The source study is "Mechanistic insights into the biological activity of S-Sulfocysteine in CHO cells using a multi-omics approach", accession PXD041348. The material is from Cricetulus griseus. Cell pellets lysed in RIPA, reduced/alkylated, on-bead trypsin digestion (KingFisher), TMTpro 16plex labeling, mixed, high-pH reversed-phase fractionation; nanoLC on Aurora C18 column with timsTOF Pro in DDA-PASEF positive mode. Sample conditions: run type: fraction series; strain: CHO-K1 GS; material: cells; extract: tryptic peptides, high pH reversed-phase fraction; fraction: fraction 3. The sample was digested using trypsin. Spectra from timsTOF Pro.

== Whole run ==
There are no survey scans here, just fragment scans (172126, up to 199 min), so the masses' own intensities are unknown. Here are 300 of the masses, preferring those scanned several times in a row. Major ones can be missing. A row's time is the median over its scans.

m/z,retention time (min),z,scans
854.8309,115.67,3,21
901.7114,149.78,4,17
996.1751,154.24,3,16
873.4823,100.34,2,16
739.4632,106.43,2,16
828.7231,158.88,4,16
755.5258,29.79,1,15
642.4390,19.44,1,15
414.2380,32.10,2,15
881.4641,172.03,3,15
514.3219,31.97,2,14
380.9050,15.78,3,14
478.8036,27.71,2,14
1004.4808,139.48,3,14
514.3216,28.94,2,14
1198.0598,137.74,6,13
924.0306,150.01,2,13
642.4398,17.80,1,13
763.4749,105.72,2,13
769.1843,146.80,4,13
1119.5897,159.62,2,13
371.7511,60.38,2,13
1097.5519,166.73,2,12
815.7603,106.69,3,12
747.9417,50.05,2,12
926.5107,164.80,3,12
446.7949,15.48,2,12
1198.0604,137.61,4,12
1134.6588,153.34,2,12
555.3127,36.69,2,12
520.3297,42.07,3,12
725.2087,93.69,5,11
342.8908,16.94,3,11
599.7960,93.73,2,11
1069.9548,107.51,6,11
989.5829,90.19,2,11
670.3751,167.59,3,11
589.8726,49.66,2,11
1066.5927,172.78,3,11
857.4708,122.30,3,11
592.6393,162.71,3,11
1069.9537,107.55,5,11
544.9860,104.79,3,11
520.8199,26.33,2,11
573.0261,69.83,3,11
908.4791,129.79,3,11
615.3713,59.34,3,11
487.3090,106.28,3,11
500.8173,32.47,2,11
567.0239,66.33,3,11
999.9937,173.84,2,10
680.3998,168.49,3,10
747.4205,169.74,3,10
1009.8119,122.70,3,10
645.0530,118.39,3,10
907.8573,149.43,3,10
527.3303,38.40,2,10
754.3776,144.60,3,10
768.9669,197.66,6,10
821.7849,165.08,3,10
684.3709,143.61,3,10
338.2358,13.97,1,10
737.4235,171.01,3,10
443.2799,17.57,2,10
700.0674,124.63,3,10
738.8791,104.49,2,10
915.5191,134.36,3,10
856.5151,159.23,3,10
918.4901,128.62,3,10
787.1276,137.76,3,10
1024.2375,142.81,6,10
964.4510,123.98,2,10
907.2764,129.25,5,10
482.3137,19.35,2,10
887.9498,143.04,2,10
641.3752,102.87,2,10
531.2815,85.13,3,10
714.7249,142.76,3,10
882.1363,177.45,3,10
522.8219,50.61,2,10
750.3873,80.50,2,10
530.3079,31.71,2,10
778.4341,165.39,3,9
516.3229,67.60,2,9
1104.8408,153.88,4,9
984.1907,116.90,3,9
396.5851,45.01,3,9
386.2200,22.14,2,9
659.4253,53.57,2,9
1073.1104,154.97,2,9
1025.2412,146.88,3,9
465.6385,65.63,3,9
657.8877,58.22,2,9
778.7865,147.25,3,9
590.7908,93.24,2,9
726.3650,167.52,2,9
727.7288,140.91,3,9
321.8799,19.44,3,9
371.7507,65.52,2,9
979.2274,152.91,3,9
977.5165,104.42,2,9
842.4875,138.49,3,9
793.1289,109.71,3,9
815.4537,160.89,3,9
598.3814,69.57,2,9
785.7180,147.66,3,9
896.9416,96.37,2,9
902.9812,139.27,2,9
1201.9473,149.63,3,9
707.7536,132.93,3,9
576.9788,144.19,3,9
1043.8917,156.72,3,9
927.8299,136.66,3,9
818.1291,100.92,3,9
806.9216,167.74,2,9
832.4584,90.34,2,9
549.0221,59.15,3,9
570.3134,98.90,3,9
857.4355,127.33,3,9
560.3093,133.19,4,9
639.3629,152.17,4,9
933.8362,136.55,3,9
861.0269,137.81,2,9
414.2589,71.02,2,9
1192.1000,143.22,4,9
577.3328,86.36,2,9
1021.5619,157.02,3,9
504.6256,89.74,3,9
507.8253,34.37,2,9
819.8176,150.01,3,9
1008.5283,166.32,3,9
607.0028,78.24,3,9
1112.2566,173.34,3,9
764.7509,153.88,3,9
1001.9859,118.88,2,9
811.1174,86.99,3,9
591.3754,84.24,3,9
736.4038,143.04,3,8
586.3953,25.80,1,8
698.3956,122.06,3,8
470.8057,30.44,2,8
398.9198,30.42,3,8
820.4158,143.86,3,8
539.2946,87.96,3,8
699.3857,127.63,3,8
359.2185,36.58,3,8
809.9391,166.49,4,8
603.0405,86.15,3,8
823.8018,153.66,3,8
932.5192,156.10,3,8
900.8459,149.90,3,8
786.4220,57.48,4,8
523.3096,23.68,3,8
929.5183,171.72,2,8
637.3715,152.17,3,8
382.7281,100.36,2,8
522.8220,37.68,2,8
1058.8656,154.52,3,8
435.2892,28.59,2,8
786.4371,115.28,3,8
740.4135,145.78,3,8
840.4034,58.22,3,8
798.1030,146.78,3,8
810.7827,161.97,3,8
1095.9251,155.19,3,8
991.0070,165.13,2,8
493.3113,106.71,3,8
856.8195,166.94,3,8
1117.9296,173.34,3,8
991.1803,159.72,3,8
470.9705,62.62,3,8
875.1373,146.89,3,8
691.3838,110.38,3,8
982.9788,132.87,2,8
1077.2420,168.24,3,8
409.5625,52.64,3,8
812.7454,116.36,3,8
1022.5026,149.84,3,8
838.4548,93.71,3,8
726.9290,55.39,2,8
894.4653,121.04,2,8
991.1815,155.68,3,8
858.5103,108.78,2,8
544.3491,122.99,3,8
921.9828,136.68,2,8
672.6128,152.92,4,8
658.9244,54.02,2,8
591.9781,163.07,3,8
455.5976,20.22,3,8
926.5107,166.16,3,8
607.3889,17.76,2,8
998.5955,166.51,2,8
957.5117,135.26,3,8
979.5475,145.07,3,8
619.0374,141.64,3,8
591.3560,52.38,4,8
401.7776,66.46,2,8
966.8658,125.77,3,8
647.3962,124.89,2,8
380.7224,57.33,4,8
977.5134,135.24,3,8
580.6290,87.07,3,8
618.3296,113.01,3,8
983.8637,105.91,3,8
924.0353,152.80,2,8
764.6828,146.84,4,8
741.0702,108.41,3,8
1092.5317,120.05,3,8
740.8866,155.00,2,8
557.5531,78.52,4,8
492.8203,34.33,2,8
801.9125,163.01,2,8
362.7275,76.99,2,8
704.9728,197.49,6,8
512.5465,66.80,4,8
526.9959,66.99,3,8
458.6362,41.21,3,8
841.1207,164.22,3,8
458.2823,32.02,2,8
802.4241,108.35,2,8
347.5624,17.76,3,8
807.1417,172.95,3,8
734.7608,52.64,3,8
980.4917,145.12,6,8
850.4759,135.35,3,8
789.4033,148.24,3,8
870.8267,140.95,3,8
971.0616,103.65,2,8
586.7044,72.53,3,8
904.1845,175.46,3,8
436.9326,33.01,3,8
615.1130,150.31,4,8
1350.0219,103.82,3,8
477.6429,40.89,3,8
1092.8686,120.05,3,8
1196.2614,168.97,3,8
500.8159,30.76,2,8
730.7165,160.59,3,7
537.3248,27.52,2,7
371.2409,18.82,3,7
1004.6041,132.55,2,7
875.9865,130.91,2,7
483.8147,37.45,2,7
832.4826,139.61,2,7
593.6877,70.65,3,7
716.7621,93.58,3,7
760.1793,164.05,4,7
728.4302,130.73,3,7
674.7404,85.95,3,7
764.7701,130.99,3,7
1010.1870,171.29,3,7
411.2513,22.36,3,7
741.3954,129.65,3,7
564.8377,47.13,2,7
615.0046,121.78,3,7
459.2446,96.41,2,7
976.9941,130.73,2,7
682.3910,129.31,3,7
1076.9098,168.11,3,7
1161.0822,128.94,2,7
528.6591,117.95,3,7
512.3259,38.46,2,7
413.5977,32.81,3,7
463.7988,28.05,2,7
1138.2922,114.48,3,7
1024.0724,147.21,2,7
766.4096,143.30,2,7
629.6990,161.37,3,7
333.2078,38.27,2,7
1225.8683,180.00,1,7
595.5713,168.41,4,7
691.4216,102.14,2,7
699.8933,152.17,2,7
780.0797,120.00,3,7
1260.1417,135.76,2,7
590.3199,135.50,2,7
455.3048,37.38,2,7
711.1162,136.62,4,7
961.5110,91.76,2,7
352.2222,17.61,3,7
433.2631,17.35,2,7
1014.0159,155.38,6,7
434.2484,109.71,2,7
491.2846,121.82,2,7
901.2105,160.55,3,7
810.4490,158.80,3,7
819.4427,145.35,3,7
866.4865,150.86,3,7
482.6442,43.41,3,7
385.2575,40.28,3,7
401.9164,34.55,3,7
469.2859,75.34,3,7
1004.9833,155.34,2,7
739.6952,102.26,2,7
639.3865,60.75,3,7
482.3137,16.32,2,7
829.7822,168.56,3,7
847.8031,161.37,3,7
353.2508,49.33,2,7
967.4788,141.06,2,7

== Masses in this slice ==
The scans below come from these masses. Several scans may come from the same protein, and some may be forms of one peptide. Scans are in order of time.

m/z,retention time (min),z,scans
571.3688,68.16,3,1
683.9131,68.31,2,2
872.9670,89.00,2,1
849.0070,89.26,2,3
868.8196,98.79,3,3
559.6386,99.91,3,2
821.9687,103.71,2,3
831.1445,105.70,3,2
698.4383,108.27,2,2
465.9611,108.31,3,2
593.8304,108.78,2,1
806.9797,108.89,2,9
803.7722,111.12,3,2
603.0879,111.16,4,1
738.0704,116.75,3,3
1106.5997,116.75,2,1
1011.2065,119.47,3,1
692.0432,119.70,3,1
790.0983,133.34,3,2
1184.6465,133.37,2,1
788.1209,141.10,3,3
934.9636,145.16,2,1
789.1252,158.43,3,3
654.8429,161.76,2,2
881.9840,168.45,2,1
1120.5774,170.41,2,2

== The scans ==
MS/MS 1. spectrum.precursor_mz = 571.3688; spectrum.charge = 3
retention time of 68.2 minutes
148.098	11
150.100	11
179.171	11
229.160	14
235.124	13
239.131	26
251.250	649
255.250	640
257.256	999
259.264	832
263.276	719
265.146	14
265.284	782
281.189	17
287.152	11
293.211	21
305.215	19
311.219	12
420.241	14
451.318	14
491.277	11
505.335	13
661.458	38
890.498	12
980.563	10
Fragment ions: y1 +K(tmtpro) 451.318, y3 +PL 661.458, b1 +(tmtpro)-D 420.241, b2 +A 491.277, intact tag 305.215
Assignment: (tmtpro)-DAGK(tmtpro)APLK(tmtpro) (0.90)
From: Filamin, beta (Flnb, G3HFM4)

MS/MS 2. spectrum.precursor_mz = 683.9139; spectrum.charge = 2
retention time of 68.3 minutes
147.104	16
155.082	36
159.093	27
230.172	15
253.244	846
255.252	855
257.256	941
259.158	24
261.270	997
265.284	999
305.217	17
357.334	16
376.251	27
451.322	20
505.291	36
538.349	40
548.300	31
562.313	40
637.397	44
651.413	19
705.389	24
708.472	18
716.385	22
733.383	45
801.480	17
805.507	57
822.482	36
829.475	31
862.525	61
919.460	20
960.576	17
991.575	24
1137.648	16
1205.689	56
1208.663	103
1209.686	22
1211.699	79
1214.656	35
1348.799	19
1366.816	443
Fragment ions: y1 +K(tmtpro) 451.322, y2 +S 538.349, y5 +PGL 805.507, y6 +G 862.525, y7 +E 991.575, b1 +(tmtpro)-A 376.251, b2 +E 505.291, b3 +G 562.313, b5 +PG 716.385, b6 +L 829.475, a6 801.480, precursor 1366.816
Assignment: (tmtpro)-AEGPGLSK(tmtpro) (0.90)
From: Filamin, beta (Flnb, G3HFM4)

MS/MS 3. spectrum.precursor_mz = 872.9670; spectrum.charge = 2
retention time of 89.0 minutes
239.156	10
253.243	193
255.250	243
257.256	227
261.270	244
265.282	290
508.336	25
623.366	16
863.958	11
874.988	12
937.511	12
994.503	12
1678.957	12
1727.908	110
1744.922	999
Fragment ions: y2 +GK(tmtpro) 508.336, y3 +D 623.366, y5 +WQ 937.511, b5 994.503, precursor-H2O++ 863.958, precursor 1744.922
Assignment: (tmtpro)-FNQNWQDGK(tmtpro) (0.90)
From: Filamin, beta (Flnb, G3HFM4)

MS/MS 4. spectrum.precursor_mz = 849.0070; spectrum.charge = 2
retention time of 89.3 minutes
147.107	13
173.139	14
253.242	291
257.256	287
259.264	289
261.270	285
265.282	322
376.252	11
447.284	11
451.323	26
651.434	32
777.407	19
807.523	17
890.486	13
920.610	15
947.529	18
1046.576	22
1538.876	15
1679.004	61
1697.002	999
Fragment ions: y1 +K(tmtpro) 451.323, y3 +TV 651.434, y5 +GV 807.523, y6 +L 920.610, b1 +(tmtpro)-A 376.252, b2 +A 447.284, b6 777.407, b7 +L 890.486, b9 +GV 1046.576, precursor 1697.002
Assignment: (tmtpro)-AAGSGELGVTVK(tmtpro) (0.90)
From: Filamin, beta (Flnb, G3HFM4)

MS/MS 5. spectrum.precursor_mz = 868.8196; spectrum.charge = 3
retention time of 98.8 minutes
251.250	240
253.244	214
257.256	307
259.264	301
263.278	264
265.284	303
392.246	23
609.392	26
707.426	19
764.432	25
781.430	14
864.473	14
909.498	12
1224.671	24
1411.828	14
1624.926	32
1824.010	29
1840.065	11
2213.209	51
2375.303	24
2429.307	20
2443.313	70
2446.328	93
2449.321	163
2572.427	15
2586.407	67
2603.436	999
Fragment ions: y3 +ASK(tmtpro) 609.392, y5 +GD 781.430, y6 +Q 909.498, y9++ +DK(tmtpro)A 764.432, y12 +VNV 1840.065, y15 +PFE 2213.209, b1 +(tmtpro)-S 392.246, b5 864.473, b9 1624.926, b11 +AQ 1824.010
Assignment: (tmtpro)-SPFEVNVDK(tmtpro)AQGDASK(tmtpro) (0.90)
From: Filamin, beta (Flnb, G3HFM4)

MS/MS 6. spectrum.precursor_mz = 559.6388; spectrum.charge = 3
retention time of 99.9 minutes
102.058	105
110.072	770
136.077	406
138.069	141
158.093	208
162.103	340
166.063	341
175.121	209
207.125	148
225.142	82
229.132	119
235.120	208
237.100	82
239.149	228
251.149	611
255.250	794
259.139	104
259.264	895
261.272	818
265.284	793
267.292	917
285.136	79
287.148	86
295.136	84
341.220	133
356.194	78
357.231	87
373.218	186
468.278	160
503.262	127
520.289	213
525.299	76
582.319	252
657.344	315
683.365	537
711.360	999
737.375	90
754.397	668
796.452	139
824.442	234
Fragment ions: y1 +R 175.121, y3 +PT 373.218, y4 +F 520.289, y5 +H 657.344, y6 +P 754.397, b1 +(tmtpro)-Y 468.278, b2 +G 525.299, b3 +G 582.319, b4 +E 711.360, b5 +L 824.442, y1-NH3 158.093, y2-NH3 259.139, y3-NH3 356.194, y4-NH3 503.262, y6-NH3 737.375, a4 683.365, a5 796.452, imm(H) 110.072, imm(Y) 136.077
Assignment: (tmtpro)-YGGELVPHFPTR (0.99)
From: Filamin, beta (Flnb, G3HFM4)

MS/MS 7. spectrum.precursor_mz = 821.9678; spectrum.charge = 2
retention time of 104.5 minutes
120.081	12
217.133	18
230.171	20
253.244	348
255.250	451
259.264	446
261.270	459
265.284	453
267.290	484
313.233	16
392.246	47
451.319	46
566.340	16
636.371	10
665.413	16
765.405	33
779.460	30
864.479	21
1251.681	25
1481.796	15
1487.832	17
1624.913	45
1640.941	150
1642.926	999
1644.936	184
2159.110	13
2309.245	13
Relative to scan 5, this peptide measures about 961.52 Da lighter. The peaks in common include scan 5's b1 and b5. Shifted by that mass: that scan's y15 to 1251.681 (y8 here).
Fragment ions: y1 +K(tmtpro) 451.319, y2 +D 566.340, y3 +V 665.413, y4 +N 779.460, y8 1251.681, b1 +(tmtpro)-S 392.246, b3 +PF 636.371, b4 +E 765.405, b5 +V 864.479, precursor 1642.926, imm(F) 120.081
Assignment: (tmtpro)-SPFEVNVDK(tmtpro) (0.90)
From: Filamin, beta (Flnb, G3HFM4)

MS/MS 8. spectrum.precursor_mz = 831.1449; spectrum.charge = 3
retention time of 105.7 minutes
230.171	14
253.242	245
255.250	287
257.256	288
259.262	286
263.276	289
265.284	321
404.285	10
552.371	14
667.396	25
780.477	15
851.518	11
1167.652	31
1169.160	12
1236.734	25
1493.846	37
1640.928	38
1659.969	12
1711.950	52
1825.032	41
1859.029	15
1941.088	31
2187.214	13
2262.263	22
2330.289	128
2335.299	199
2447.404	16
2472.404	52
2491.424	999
Fragment ions: y2 +TK(tmtpro) 552.371, y3 +D 667.396, y4 +I 780.477, y5 +A 851.518, b1 +(tmtpro)-V 404.285, b6 1236.734, b8 +QE 1493.846, b9 +F 1640.928, b10 +A 1711.950, b11 +I 1825.032, y12-H2O 1941.088, precursor 2491.424
Assignment: (tmtpro)-VEVGK(tmtpro)DQEFAIDTK(tmtpro) (0.90)
From: Filamin, beta (Flnb, G3HFM4)

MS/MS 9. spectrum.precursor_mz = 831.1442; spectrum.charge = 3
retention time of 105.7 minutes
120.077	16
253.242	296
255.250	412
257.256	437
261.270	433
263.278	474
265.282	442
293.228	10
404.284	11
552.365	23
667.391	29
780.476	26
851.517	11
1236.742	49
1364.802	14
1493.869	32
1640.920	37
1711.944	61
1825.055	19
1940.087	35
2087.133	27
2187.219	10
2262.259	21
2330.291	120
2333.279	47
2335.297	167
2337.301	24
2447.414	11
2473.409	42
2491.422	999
The same precursor as scan 8 and at about the same time. Shared peaks include that scan's b8, b9, b10, b11, y2, y3, y4 and y5.
Fragment ions: y2 +TK(tmtpro) 552.365, y3 +D 667.391, y4 +I 780.476, y5 +A 851.517, b1 +(tmtpro)-V 404.284, b6 1236.742, b7 +Q 1364.802, b8 +E 1493.869, b9 +F 1640.920, b10 +A 1711.944, b11 +I 1825.055, b12 +D 1940.087, precursor 2491.422
Assignment: (tmtpro)-VEVGK(tmtpro)DQEFAIDTK(tmtpro) (0.90)
From: Filamin, beta (Flnb, G3HFM4)

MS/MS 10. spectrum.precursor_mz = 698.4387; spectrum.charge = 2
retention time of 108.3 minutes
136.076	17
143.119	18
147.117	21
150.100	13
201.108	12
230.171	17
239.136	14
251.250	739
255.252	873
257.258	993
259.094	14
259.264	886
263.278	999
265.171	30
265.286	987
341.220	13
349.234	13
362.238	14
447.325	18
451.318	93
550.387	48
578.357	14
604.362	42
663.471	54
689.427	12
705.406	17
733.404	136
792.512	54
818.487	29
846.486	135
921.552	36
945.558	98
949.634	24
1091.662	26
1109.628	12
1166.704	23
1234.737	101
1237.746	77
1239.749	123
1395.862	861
Fragment ions: y1 +K(tmtpro) 451.318, y2 +V 550.387, y3 +L 663.471, y4 +E 792.512, y5 +E 921.552, b1 +(tmtpro)-G 362.238, b3 +LE 604.362, b4 +E 733.404, b5 +L 846.486, b6 +V 945.558, a2 447.325, a4 705.406, a5 818.487, precursor-H2O++ 689.427, precursor 1395.862
Assignment: (tmtpro)-GLEELVK(tmtpro) (0.90)
From: Filamin, beta (Flnb, G3HFM4)

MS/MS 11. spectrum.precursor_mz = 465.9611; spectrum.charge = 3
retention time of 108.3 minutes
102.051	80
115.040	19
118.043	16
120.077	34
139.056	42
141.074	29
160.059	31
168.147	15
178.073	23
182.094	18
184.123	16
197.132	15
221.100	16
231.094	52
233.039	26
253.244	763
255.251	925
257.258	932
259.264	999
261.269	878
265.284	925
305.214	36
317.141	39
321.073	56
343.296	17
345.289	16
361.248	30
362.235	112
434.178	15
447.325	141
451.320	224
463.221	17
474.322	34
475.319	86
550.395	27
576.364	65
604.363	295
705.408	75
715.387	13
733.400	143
Same neutral mass as scan 10, at another charge and at about the same time. Recurring here: scan 10's b1, b3, b4 and y1.
Fragment ions: y1 +K(tmtpro) 451.320, b1 +(tmtpro)-G 362.235, b2 +L 475.319, b3 +E 604.363, b4 +E 733.400, b4-H2O 715.387, a2 447.325, a3 576.364, a4 705.408, intact tag 305.214
Assignment: (tmtpro)-GLEELVK(tmtpro) (0.98)
From: Filamin, beta (Flnb, G3HFM4)

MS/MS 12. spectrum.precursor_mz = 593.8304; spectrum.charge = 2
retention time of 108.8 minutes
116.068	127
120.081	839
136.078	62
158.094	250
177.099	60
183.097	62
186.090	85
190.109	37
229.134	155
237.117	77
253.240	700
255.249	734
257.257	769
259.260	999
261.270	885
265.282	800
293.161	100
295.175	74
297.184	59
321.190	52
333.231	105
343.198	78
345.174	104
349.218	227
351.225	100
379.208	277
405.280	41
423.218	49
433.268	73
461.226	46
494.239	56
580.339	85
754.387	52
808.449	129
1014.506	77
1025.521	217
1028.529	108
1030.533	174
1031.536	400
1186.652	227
Fragment ions: y3 +FGR 379.208, y4 +D 494.239, y6 +FL 754.387, b1 +(tmtpro)-Q 433.268, b2 +F 580.339, b4 +LD 808.449, y1-NH3 158.094, a1 405.280, precursor 1186.652, imm(F) 120.081
Assignment: (tmtpro)-QFLDFGR (0.95)
From: Protein-serine/threonine kinase (H671_xg20502, A0A061HV40)

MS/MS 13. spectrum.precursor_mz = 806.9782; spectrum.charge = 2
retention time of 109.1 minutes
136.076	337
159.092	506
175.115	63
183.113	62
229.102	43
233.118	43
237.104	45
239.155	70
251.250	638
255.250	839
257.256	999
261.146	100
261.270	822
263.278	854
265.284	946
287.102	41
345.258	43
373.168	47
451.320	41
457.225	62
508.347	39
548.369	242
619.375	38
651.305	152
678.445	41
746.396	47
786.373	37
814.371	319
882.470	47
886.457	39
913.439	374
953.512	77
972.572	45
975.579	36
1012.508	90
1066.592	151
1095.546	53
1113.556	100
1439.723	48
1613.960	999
Fragment ions: y1 +K(tmtpro) 451.320, y2 +P 548.369, y7 975.579
Assignment: (tmtpro)-VSFAGDAIPK(tmtpro) (0.90)
From: Filamin, beta (Flnb, G3HFM4)

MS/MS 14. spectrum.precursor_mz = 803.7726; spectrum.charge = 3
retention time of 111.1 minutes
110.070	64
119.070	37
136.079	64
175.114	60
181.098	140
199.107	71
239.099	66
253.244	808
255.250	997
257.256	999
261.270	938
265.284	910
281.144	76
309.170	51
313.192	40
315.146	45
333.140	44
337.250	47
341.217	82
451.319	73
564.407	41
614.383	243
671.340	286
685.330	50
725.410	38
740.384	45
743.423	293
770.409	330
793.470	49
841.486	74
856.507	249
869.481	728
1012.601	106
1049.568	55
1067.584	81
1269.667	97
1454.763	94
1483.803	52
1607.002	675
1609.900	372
Fragment ions: y1 +K(tmtpro) 451.319, y2 +Y 614.383, y3 +E 743.423, y4 +I 856.507, y6 +GV 1012.601, b3 +(tmtpro)-HND 671.340, b4 +V 770.409, b5 +V 869.481, b7 +PT 1067.584, b9 +MA 1269.667, b11 +QG 1454.763, y3-H2O 725.410, b7-H2O 1049.568, a5 841.486, imm(H) 110.070
Assignment: (tmtpro)-HNDVVPTMAQGVIEYK(tmtpro) (0.85) or (tmtpro)-HNDVVPTMAQGVLEYK(tmtpro) (0.10)
From: Protein-serine/threonine kinase (H671_xg20502, A0A061HV40)

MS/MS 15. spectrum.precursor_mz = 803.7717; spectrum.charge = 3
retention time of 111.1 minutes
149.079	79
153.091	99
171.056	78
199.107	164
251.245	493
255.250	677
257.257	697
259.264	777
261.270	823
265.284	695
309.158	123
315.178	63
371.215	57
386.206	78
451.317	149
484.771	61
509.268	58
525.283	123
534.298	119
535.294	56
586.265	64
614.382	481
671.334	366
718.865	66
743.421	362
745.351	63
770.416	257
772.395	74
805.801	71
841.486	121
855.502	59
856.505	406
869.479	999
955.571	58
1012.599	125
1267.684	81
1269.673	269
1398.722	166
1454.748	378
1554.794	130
Same precursor as scan 14 and at about the same time. Recurring here: scan 14's b5, b9, b11, y1, y2, y3, y4 and y6.
Fragment ions: y1 +K(tmtpro) 451.317, y2 +Y 614.382, y3 +E 743.421, y4 +I 856.505, y5 +V 955.571, y6 +G 1012.599, b3 +(tmtpro)-HND 671.334, b4 +V 770.416, b5 +V 869.479, b7++ +PT 534.298, b9 +MA 1269.673, b11 +QG 1454.748, b7-H2O++ 525.283, b11-H2O++ 718.865, a5 841.486, int. PT 199.107, int. PTMAQG 586.265
Assignment: (tmtpro)-HNDVVPTMAQGVIEYK(tmtpro) (0.85) or (tmtpro)-HNDVVPTMAQGVLEYK(tmtpro) (0.10)
From: Protein-serine/threonine kinase (H671_xg20502, A0A061HV40)

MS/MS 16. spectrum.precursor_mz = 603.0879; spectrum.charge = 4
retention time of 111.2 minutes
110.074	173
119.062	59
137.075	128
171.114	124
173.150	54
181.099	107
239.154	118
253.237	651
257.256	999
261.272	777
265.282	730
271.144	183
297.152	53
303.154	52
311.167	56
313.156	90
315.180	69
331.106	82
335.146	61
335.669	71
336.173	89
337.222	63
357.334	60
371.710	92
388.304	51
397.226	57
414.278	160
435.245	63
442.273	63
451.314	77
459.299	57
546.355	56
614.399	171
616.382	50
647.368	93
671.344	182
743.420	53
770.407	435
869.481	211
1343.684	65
The same neutral mass as scan 14, at another charge and at about the same time. The peaks in common include scan 14's b3, b4, b5, y1 and y3.
Fragment ions: y1 +K(tmtpro) 451.314, y3 +EY 743.420, b1 +(tmtpro)-H 442.273, b3 +ND 671.344, b3++ 336.173, b4 +V 770.407, b5 +V 869.481, b5++ 435.245, a1 414.278, imm(H) 110.074
Assignment: (tmtpro)-HNDVVPTMAQGVIEYK(tmtpro) (0.80) or (tmtpro)-HNDVVPTMAQGVLEYK(tmtpro) (0.10)
From: Protein-serine/threonine kinase (H671_xg20502, A0A061HV40)

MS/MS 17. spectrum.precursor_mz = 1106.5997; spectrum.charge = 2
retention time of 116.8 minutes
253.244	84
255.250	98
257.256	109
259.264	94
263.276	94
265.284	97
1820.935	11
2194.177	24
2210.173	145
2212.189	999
Fragment ions: y14 1820.935, precursor 2212.189
Assignment: (tmtpro)-SPFEVQVGPEAGMQK(tmtpro) (0.60) or anything else (0.40)
From: Filamin, beta (Flnb, G3HFM4), if the peptide is right

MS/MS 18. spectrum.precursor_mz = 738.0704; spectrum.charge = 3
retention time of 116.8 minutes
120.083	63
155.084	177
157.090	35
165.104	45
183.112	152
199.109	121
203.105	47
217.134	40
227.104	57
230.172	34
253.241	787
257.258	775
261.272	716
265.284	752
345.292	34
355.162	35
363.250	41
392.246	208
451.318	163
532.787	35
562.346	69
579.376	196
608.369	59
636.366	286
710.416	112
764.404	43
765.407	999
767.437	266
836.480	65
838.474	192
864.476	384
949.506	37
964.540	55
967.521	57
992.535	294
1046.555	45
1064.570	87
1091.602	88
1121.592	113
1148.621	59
Fragment ions: y1 +K(tmtpro) 451.318, y2 +Q 579.376, y3 +M 710.416, y4 +G 767.437, y5 +A 838.474, y6 +E 967.521, y7 +P 1064.570, y7++ 532.787, y8 +G 1121.592, b1 +(tmtpro)-S 392.246, b3 +PF 636.366, b4 +E 765.407, b5 +V 864.476, b6 +Q 992.535, b7 +V 1091.602, b8 +G 1148.621, y2-NH3 562.346, y6-H2O 949.506, y7-H2O 1046.555, a3 608.369, a5 836.480, a6 964.540, int. PE-CO 199.109, int. PE 227.104, int. GPEA 355.162
Assignment: (tmtpro)-SPFEVQVGPEAGMQK(tmtpro) (0.99)
From: Filamin, beta (Flnb, G3HFM4)

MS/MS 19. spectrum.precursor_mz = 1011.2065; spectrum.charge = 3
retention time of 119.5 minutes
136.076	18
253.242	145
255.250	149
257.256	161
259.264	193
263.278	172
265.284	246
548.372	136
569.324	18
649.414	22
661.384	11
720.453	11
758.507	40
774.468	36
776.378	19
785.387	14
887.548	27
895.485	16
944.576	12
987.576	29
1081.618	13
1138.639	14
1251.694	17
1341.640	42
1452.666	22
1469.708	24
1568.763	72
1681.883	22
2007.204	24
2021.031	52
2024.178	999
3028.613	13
Fragment ions: y2 +PK(tmtpro) 548.372, y4 +PI 758.507, y7 +GGD 987.576, y9 +TY 1251.694, b2 +(tmtpro)-YT 569.324, b5 +PTQ 895.485, b9 1341.640, b10 +Q 1469.708, b11 +V 1568.763, b10-NH3 1452.666, imm(Y) 136.076
Assignment: (tmtpro)-YTPTQQGNM(ox)QVLVTYGGDPIPK(tmtpro) (0.90)
From: Filamin, beta (Flnb, G3HFM4)

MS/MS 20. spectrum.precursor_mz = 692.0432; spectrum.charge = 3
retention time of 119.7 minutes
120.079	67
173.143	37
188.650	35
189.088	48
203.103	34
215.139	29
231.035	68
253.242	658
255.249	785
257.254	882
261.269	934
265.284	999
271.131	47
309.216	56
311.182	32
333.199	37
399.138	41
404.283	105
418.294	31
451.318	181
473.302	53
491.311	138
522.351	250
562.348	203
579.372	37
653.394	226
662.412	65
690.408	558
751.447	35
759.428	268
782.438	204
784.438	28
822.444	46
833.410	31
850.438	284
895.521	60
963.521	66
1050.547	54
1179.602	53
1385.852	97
Fragment ions: y1 +K(tmtpro) 451.318, y2 +A 522.351, y3 +M 653.394, y4 +E 782.438, y5 +I 895.521, b1 +(tmtpro)-V 404.283, b2 +S 491.311, b3 +A 562.348, b4 +Q 690.408, b5 +C(cam) 850.438, b6 +L 963.521, b7 +S 1050.547, b8 +E 1179.602, b2-H2O 473.302, b5-NH3 833.410, a4 662.412, a5 822.444
Assignment: (tmtpro)-VSAQC(cam)LSEIEMAK(tmtpro) (0.99)
From: Flotillin (Flot1, A0A8C2MQG0)

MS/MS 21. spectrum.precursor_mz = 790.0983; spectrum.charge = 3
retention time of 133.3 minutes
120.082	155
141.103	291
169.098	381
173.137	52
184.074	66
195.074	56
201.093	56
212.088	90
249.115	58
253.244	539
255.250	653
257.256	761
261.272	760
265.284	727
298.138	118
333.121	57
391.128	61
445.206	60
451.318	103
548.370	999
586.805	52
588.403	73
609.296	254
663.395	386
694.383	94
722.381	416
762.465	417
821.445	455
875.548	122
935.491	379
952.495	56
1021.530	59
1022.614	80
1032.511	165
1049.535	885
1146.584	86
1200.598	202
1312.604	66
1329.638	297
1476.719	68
Fragment ions: y1 +K(tmtpro) 451.318, y2 +P 548.370, y3 +D 663.395, y4 +V 762.465, y5 +I 875.548, y6 +F 1022.614, b3 +(tmtpro)-SGC(cam) 609.296, b4 +I 722.381, b5 +V 821.445, b6 +N 935.491, b7 +N 1049.535, b8 +P 1146.584, b7-NH3 1032.511, b9-NH3 1200.598, b10-NH3 1329.638, a4 694.383, int. PA-CO 141.103, int. PA 169.098, int. PAE 298.138, int. PAEF 445.206, imm(F) 120.082
Assignment: (tmtpro)-SGC(cam)IVNNPAEFIVDPK(tmtpro) (0.99)
From: Filamin, beta (Flnb, G3HFM4)

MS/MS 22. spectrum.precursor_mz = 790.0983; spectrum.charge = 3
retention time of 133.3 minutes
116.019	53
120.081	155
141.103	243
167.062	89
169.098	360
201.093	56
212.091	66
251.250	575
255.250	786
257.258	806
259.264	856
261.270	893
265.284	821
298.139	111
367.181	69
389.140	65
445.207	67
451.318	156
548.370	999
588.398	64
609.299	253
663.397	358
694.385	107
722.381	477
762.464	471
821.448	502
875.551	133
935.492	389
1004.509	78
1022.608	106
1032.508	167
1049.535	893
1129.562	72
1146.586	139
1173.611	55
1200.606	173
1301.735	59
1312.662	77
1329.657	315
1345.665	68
The same precursor as scan 21 and at about the same time. The peaks in common include scan 21's b7, b8, y1, y2, y3, y4, y5 and y6.
Fragment ions: y1 +K(tmtpro) 451.318, y2 +P 548.370, y3 +D 663.397, y4 +V 762.464, y5 +I 875.551, y6 +F 1022.608, b3 +(tmtpro)-SGC(cam) 609.299, b4 +I 722.381, b5 +V 821.448, b6 +N 935.492, b7 +N 1049.535, b8 +P 1146.586, y9-H2O 1301.735, b7-NH3 1032.508, b8-NH3 1129.562, b9-NH3 1200.606, a4 694.385, int. PA-CO 141.103, int. PA 169.098, int. PAE 298.139, int. PAEF 445.207, imm(F) 120.081
Assignment: (tmtpro)-SGC(cam)IVNNPAEFIVDPK(tmtpro) (0.99)
From: Filamin, beta (Flnb, G3HFM4)

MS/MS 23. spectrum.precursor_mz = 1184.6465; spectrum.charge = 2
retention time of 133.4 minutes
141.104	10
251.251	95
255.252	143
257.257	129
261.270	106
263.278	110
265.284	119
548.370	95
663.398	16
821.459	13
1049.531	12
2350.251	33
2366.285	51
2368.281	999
The same neutral mass as scan 21, in a different charge state and at about the same time. Recurring here: scan 21's b5, b7, y2 and y3.
Fragment ions: y2 +PK(tmtpro) 548.370, y3 +D 663.398, b5 821.459, b7 +NN 1049.531, precursor 2368.281
Assignment: (tmtpro)-SGC(cam)IVNNPAEFIVDPK(tmtpro) (0.90)
From: Filamin, beta (Flnb, G3HFM4)

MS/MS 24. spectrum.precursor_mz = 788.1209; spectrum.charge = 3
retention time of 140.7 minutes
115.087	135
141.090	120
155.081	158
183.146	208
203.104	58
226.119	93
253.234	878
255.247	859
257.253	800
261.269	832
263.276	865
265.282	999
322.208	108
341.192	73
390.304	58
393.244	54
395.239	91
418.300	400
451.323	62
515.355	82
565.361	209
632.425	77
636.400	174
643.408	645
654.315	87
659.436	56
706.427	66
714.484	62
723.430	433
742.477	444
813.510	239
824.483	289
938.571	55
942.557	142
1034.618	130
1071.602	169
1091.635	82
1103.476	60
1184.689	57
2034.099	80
Fragment ions: y1 +K(tmtpro) 451.323, y2 +N 565.361, y3 +A 636.400, y4 +S 723.430, y5 +T 824.483, y7 +PL 1034.618, y8 +G 1091.635, b1 +(tmtpro)-L 418.300, b2 +P 515.355, b3 +Q 643.408, b4 +V 742.477, b5 +A 813.510, b6 +E 942.557, b7 +E 1071.602, b8 +I 1184.689, a1 390.304, a4 714.484
Assignment: (tmtpro)-LPQVAEEISGPLTSANK(tmtpro) (0.99)
From: Flotillin (Flot1, A0A8C2MQG0)

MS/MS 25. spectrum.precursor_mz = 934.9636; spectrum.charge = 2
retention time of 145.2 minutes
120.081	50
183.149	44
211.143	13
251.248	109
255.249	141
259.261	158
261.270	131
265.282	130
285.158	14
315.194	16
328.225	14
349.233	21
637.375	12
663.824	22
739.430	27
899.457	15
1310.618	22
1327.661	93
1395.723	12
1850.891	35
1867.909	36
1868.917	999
Fragment ions: no ion series assigned
Assignment: none found

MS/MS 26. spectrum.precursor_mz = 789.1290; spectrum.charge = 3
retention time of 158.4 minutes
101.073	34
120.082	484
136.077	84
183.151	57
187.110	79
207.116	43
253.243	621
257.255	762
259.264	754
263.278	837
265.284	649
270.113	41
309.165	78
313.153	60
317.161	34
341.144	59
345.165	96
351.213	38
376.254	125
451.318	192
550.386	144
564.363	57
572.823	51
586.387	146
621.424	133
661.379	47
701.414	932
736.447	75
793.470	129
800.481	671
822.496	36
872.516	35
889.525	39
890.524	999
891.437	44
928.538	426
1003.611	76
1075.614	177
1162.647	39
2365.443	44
Fragment ions: y1 +K(tmtpro) 451.318, y2 +V 550.386, y3 +A 621.424, y4 +D 736.447, y5 +G 793.470, y6 +P 890.524, y7 +L 1003.611, b1 +(tmtpro)-A 376.254, b3 +PL 586.387, b4 +D 701.414, b5 +V 800.481, b6 +Q 928.538, b7 +F 1075.614, b8 +S 1162.647, y6-H2O 872.516, int. PGDA 341.144, imm(F) 120.082
Assignment: (tmtpro)-APLDVQFSSLLPGDAVK(tmtpro) (0.99)
From: Filamin, beta (Flnb, G3HFM4)

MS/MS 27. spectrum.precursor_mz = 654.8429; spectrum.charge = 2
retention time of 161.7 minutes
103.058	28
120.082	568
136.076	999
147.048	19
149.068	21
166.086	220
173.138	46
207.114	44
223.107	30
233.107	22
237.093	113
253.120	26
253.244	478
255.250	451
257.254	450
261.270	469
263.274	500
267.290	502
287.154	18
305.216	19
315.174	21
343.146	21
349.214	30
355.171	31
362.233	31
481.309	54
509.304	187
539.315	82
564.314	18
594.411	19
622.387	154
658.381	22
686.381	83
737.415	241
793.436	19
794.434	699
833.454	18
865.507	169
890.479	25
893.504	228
Fragment ions: y1 +F 166.086, y2 +S 253.120, b1 +(tmtpro)-G 362.233, b2 +F 509.304, b3 +L 622.387, b4 +D 737.415, b5 +G 794.434, b6 +V 893.504, a2 481.309, a6 865.507, imm(F) 120.082, imm(Y) 136.076, intact tag 305.216
Assignment: (tmtpro)-GFLDGVYSF (0.99)
From: Filamin, beta (Flnb, G3HFM4)

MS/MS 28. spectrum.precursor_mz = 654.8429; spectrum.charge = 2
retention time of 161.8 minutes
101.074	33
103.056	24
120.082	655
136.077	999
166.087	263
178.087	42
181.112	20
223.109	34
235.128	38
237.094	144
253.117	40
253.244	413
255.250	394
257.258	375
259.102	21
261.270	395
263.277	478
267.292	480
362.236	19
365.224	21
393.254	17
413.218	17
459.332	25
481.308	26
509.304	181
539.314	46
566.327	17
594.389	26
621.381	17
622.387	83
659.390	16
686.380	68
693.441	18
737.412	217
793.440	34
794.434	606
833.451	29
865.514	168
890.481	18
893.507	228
Same precursor as scan 27 and at about the same time. The peaks in common include scan 27's b1, b2, b3, b4, b5, b6, y1 and y2.
Fragment ions: y1 +F 166.087, y2 +S 253.117, b1 +(tmtpro)-G 362.236, b2 +F 509.304, b3 +L 622.387, b4 +D 737.412, b5 +G 794.434, b6 +V 893.507, a2 481.308, a3 594.389, a6 865.514, imm(F) 120.082, imm(Y) 136.077
Assignment: (tmtpro)-GFLDGVYSF (0.99)
From: Filamin, beta (Flnb, G3HFM4)

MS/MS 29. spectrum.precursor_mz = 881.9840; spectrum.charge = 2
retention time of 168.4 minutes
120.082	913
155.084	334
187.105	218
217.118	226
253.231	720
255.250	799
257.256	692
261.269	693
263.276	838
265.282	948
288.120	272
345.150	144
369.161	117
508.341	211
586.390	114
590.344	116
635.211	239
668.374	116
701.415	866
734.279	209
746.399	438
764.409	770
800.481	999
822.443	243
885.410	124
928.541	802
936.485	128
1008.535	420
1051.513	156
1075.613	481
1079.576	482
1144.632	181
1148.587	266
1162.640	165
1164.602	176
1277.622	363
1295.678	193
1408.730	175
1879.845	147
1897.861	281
Against scan 26, this peptide measures about 602.41 Da lighter. Recurring here: scan 26's b3, b4, b5, b6, b7 and b8. Moved by the same mass: scan 26's y6 to 288.120 (y3 here).
Fragment ions: y3 +PGD 288.120, b3 +(tmtpro)-APL 586.390, b4 +D 701.415, b5 +V 800.481, b6 +Q 928.541, b7 +F 1075.613, b8 +S 1162.640, b8-H2O 1144.632, imm(F) 120.082
Assignment: (tmtpro)-APLDVQFSSLLPGD (0.99)
From: Filamin, beta (Flnb, G3HFM4)

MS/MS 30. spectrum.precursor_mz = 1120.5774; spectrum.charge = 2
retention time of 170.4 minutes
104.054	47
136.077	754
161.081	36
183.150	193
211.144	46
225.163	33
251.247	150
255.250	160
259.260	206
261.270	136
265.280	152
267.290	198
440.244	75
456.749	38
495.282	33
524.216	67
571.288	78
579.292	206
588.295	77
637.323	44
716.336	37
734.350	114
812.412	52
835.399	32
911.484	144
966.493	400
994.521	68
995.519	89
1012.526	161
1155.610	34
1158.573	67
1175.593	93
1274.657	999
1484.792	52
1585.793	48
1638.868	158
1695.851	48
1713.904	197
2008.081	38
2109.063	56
Fragment ions: y9 966.493, b5 812.412, b6 +V 911.484, b7 +T 1012.526, b8 +Y 1175.593, b9 +V 1274.657, b11 +PL 1484.792, b14 +TAG 1713.904, b17 +MYT 2109.063, b7-H2O 994.521, b13-H2O 1638.868, int. PL-CO 183.150, int. PL 211.144, int. PLTAGM 571.288, imm(M) 104.054, imm(Y) 136.077
Assignment: (tmtpro)-DGTYAVTYVPLTAGMYTL (0.90)
From: Filamin, beta (Flnb, G3HFM4)

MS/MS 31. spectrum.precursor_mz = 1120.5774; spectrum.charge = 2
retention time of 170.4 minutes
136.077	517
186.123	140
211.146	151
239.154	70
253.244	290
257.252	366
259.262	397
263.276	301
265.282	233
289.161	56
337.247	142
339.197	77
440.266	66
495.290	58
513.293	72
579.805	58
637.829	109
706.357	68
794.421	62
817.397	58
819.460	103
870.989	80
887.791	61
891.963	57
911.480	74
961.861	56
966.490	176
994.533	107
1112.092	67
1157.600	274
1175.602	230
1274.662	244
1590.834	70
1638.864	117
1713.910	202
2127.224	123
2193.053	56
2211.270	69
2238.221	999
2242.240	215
Same precursor as scan 30 and at about the same time. Recurring here: that scan's b6, b8, b9, b14 and y9.
Fragment ions: y9 966.490, b6 911.480, b8 +TY 1175.602, b9 +V 1274.662, b14 1713.910, b7-H2O 994.533, b13-H2O 1638.864, imm(Y) 136.077
Assignment: (tmtpro)-DGTYAVTYVPLTAGMYTL (0.60) or anything else (0.40)
From: Filamin, beta (Flnb, G3HFM4), if the peptide is right

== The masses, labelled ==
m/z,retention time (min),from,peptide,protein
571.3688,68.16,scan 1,(tmtpro)-DAGK(tmtpro)APLK(tmtpro),Flnb
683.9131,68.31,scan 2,(tmtpro)-AEGPGLSK(tmtpro),Flnb
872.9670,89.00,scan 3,(tmtpro)-FNQNWQDGK(tmtpro),Flnb
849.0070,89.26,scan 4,(tmtpro)-AAGSGELGVTVK(tmtpro),Flnb
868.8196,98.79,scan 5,(tmtpro)-SPFEVNVDK(tmtpro)AQGDASK(tmtpro),Flnb
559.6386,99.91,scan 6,(tmtpro)-YGGELVPHFPTR,Flnb
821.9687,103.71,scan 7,(tmtpro)-SPFEVNVDK(tmtpro),Flnb
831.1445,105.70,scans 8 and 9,(tmtpro)-VEVGK(tmtpro)DQEFAIDTK(tmtpro),Flnb
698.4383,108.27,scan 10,(tmtpro)-GLEELVK(tmtpro),Flnb
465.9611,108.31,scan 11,(tmtpro)-GLEELVK(tmtpro),Flnb
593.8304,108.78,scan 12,(tmtpro)-QFLDFGR,Protein-serine/threonine kinase (A0A061HV40)
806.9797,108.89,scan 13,(tmtpro)-VSFAGDAIPK(tmtpro),Flnb
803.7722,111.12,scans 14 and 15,(tmtpro)-HNDVVPTMAQGVIEYK(tmtpro),Protein-serine/threonine kinase (A0A061HV40)
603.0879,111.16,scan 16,(tmtpro)-HNDVVPTMAQGVIEYK(tmtpro) (I or L uncertain),Protein-serine/threonine kinase (A0A061HV40)
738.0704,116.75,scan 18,(tmtpro)-SPFEVQVGPEAGMQK(tmtpro),Flnb
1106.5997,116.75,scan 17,(tmtpro)-SPFEVQVGPEAGMQK(tmtpro) (uncertain),"Flnb, if the peptide is right"
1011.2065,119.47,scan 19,(tmtpro)-YTPTQQGNM(ox)QVLVTYGGDPIPK(tmtpro),Flnb
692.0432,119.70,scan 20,(tmtpro)-VSAQC(cam)LSEIEMAK(tmtpro),Flot1
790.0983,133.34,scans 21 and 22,(tmtpro)-SGC(cam)IVNNPAEFIVDPK(tmtpro),Flnb
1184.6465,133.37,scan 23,(tmtpro)-SGC(cam)IVNNPAEFIVDPK(tmtpro),Flnb
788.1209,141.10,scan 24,(tmtpro)-LPQVAEEISGPLTSANK(tmtpro),Flot1
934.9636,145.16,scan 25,unlabelled,-
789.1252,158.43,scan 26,(tmtpro)-APLDVQFSSLLPGDAVK(tmtpro),Flnb
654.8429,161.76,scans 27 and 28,(tmtpro)-GFLDGVYSF,Flnb
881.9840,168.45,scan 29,(tmtpro)-APLDVQFSSLLPGD,Flnb
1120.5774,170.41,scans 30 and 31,(tmtpro)-DGTYAVTYVPLTAGMYTL,Flnb

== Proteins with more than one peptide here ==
- Scans 1, 2, 3, 4, 5, 6, 7, 8, 9, 10, 11, 13, 18, 19, 21, 22, 23, 26, 27, 28, 29 and 30: 17 peptides of Filamin, beta (Flnb, G3HFM4). These scans cover residues 161-169, 341-356, 430-439, 481-492, 496-502, 505-513, 537-551, 658-681, 850-857, 878-894, 910-931, 956-969, 1187-1204 and 1208-1219 of its 2602 residues. Scans 17 and 31 may belong here too.
- Scans 12, 14, 15 and 16: 2 peptides of Protein-serine/threonine kinase (H671_xg20502, A0A061HV40). These scans cover residues 31-37 and 119-134 of its 422 residues.
- Scans 20 and 24: 2 peptides of Flotillin (Flot1, A0A8C2MQG0). These scans cover residues 199-211 and 361-377 of its 428 residues.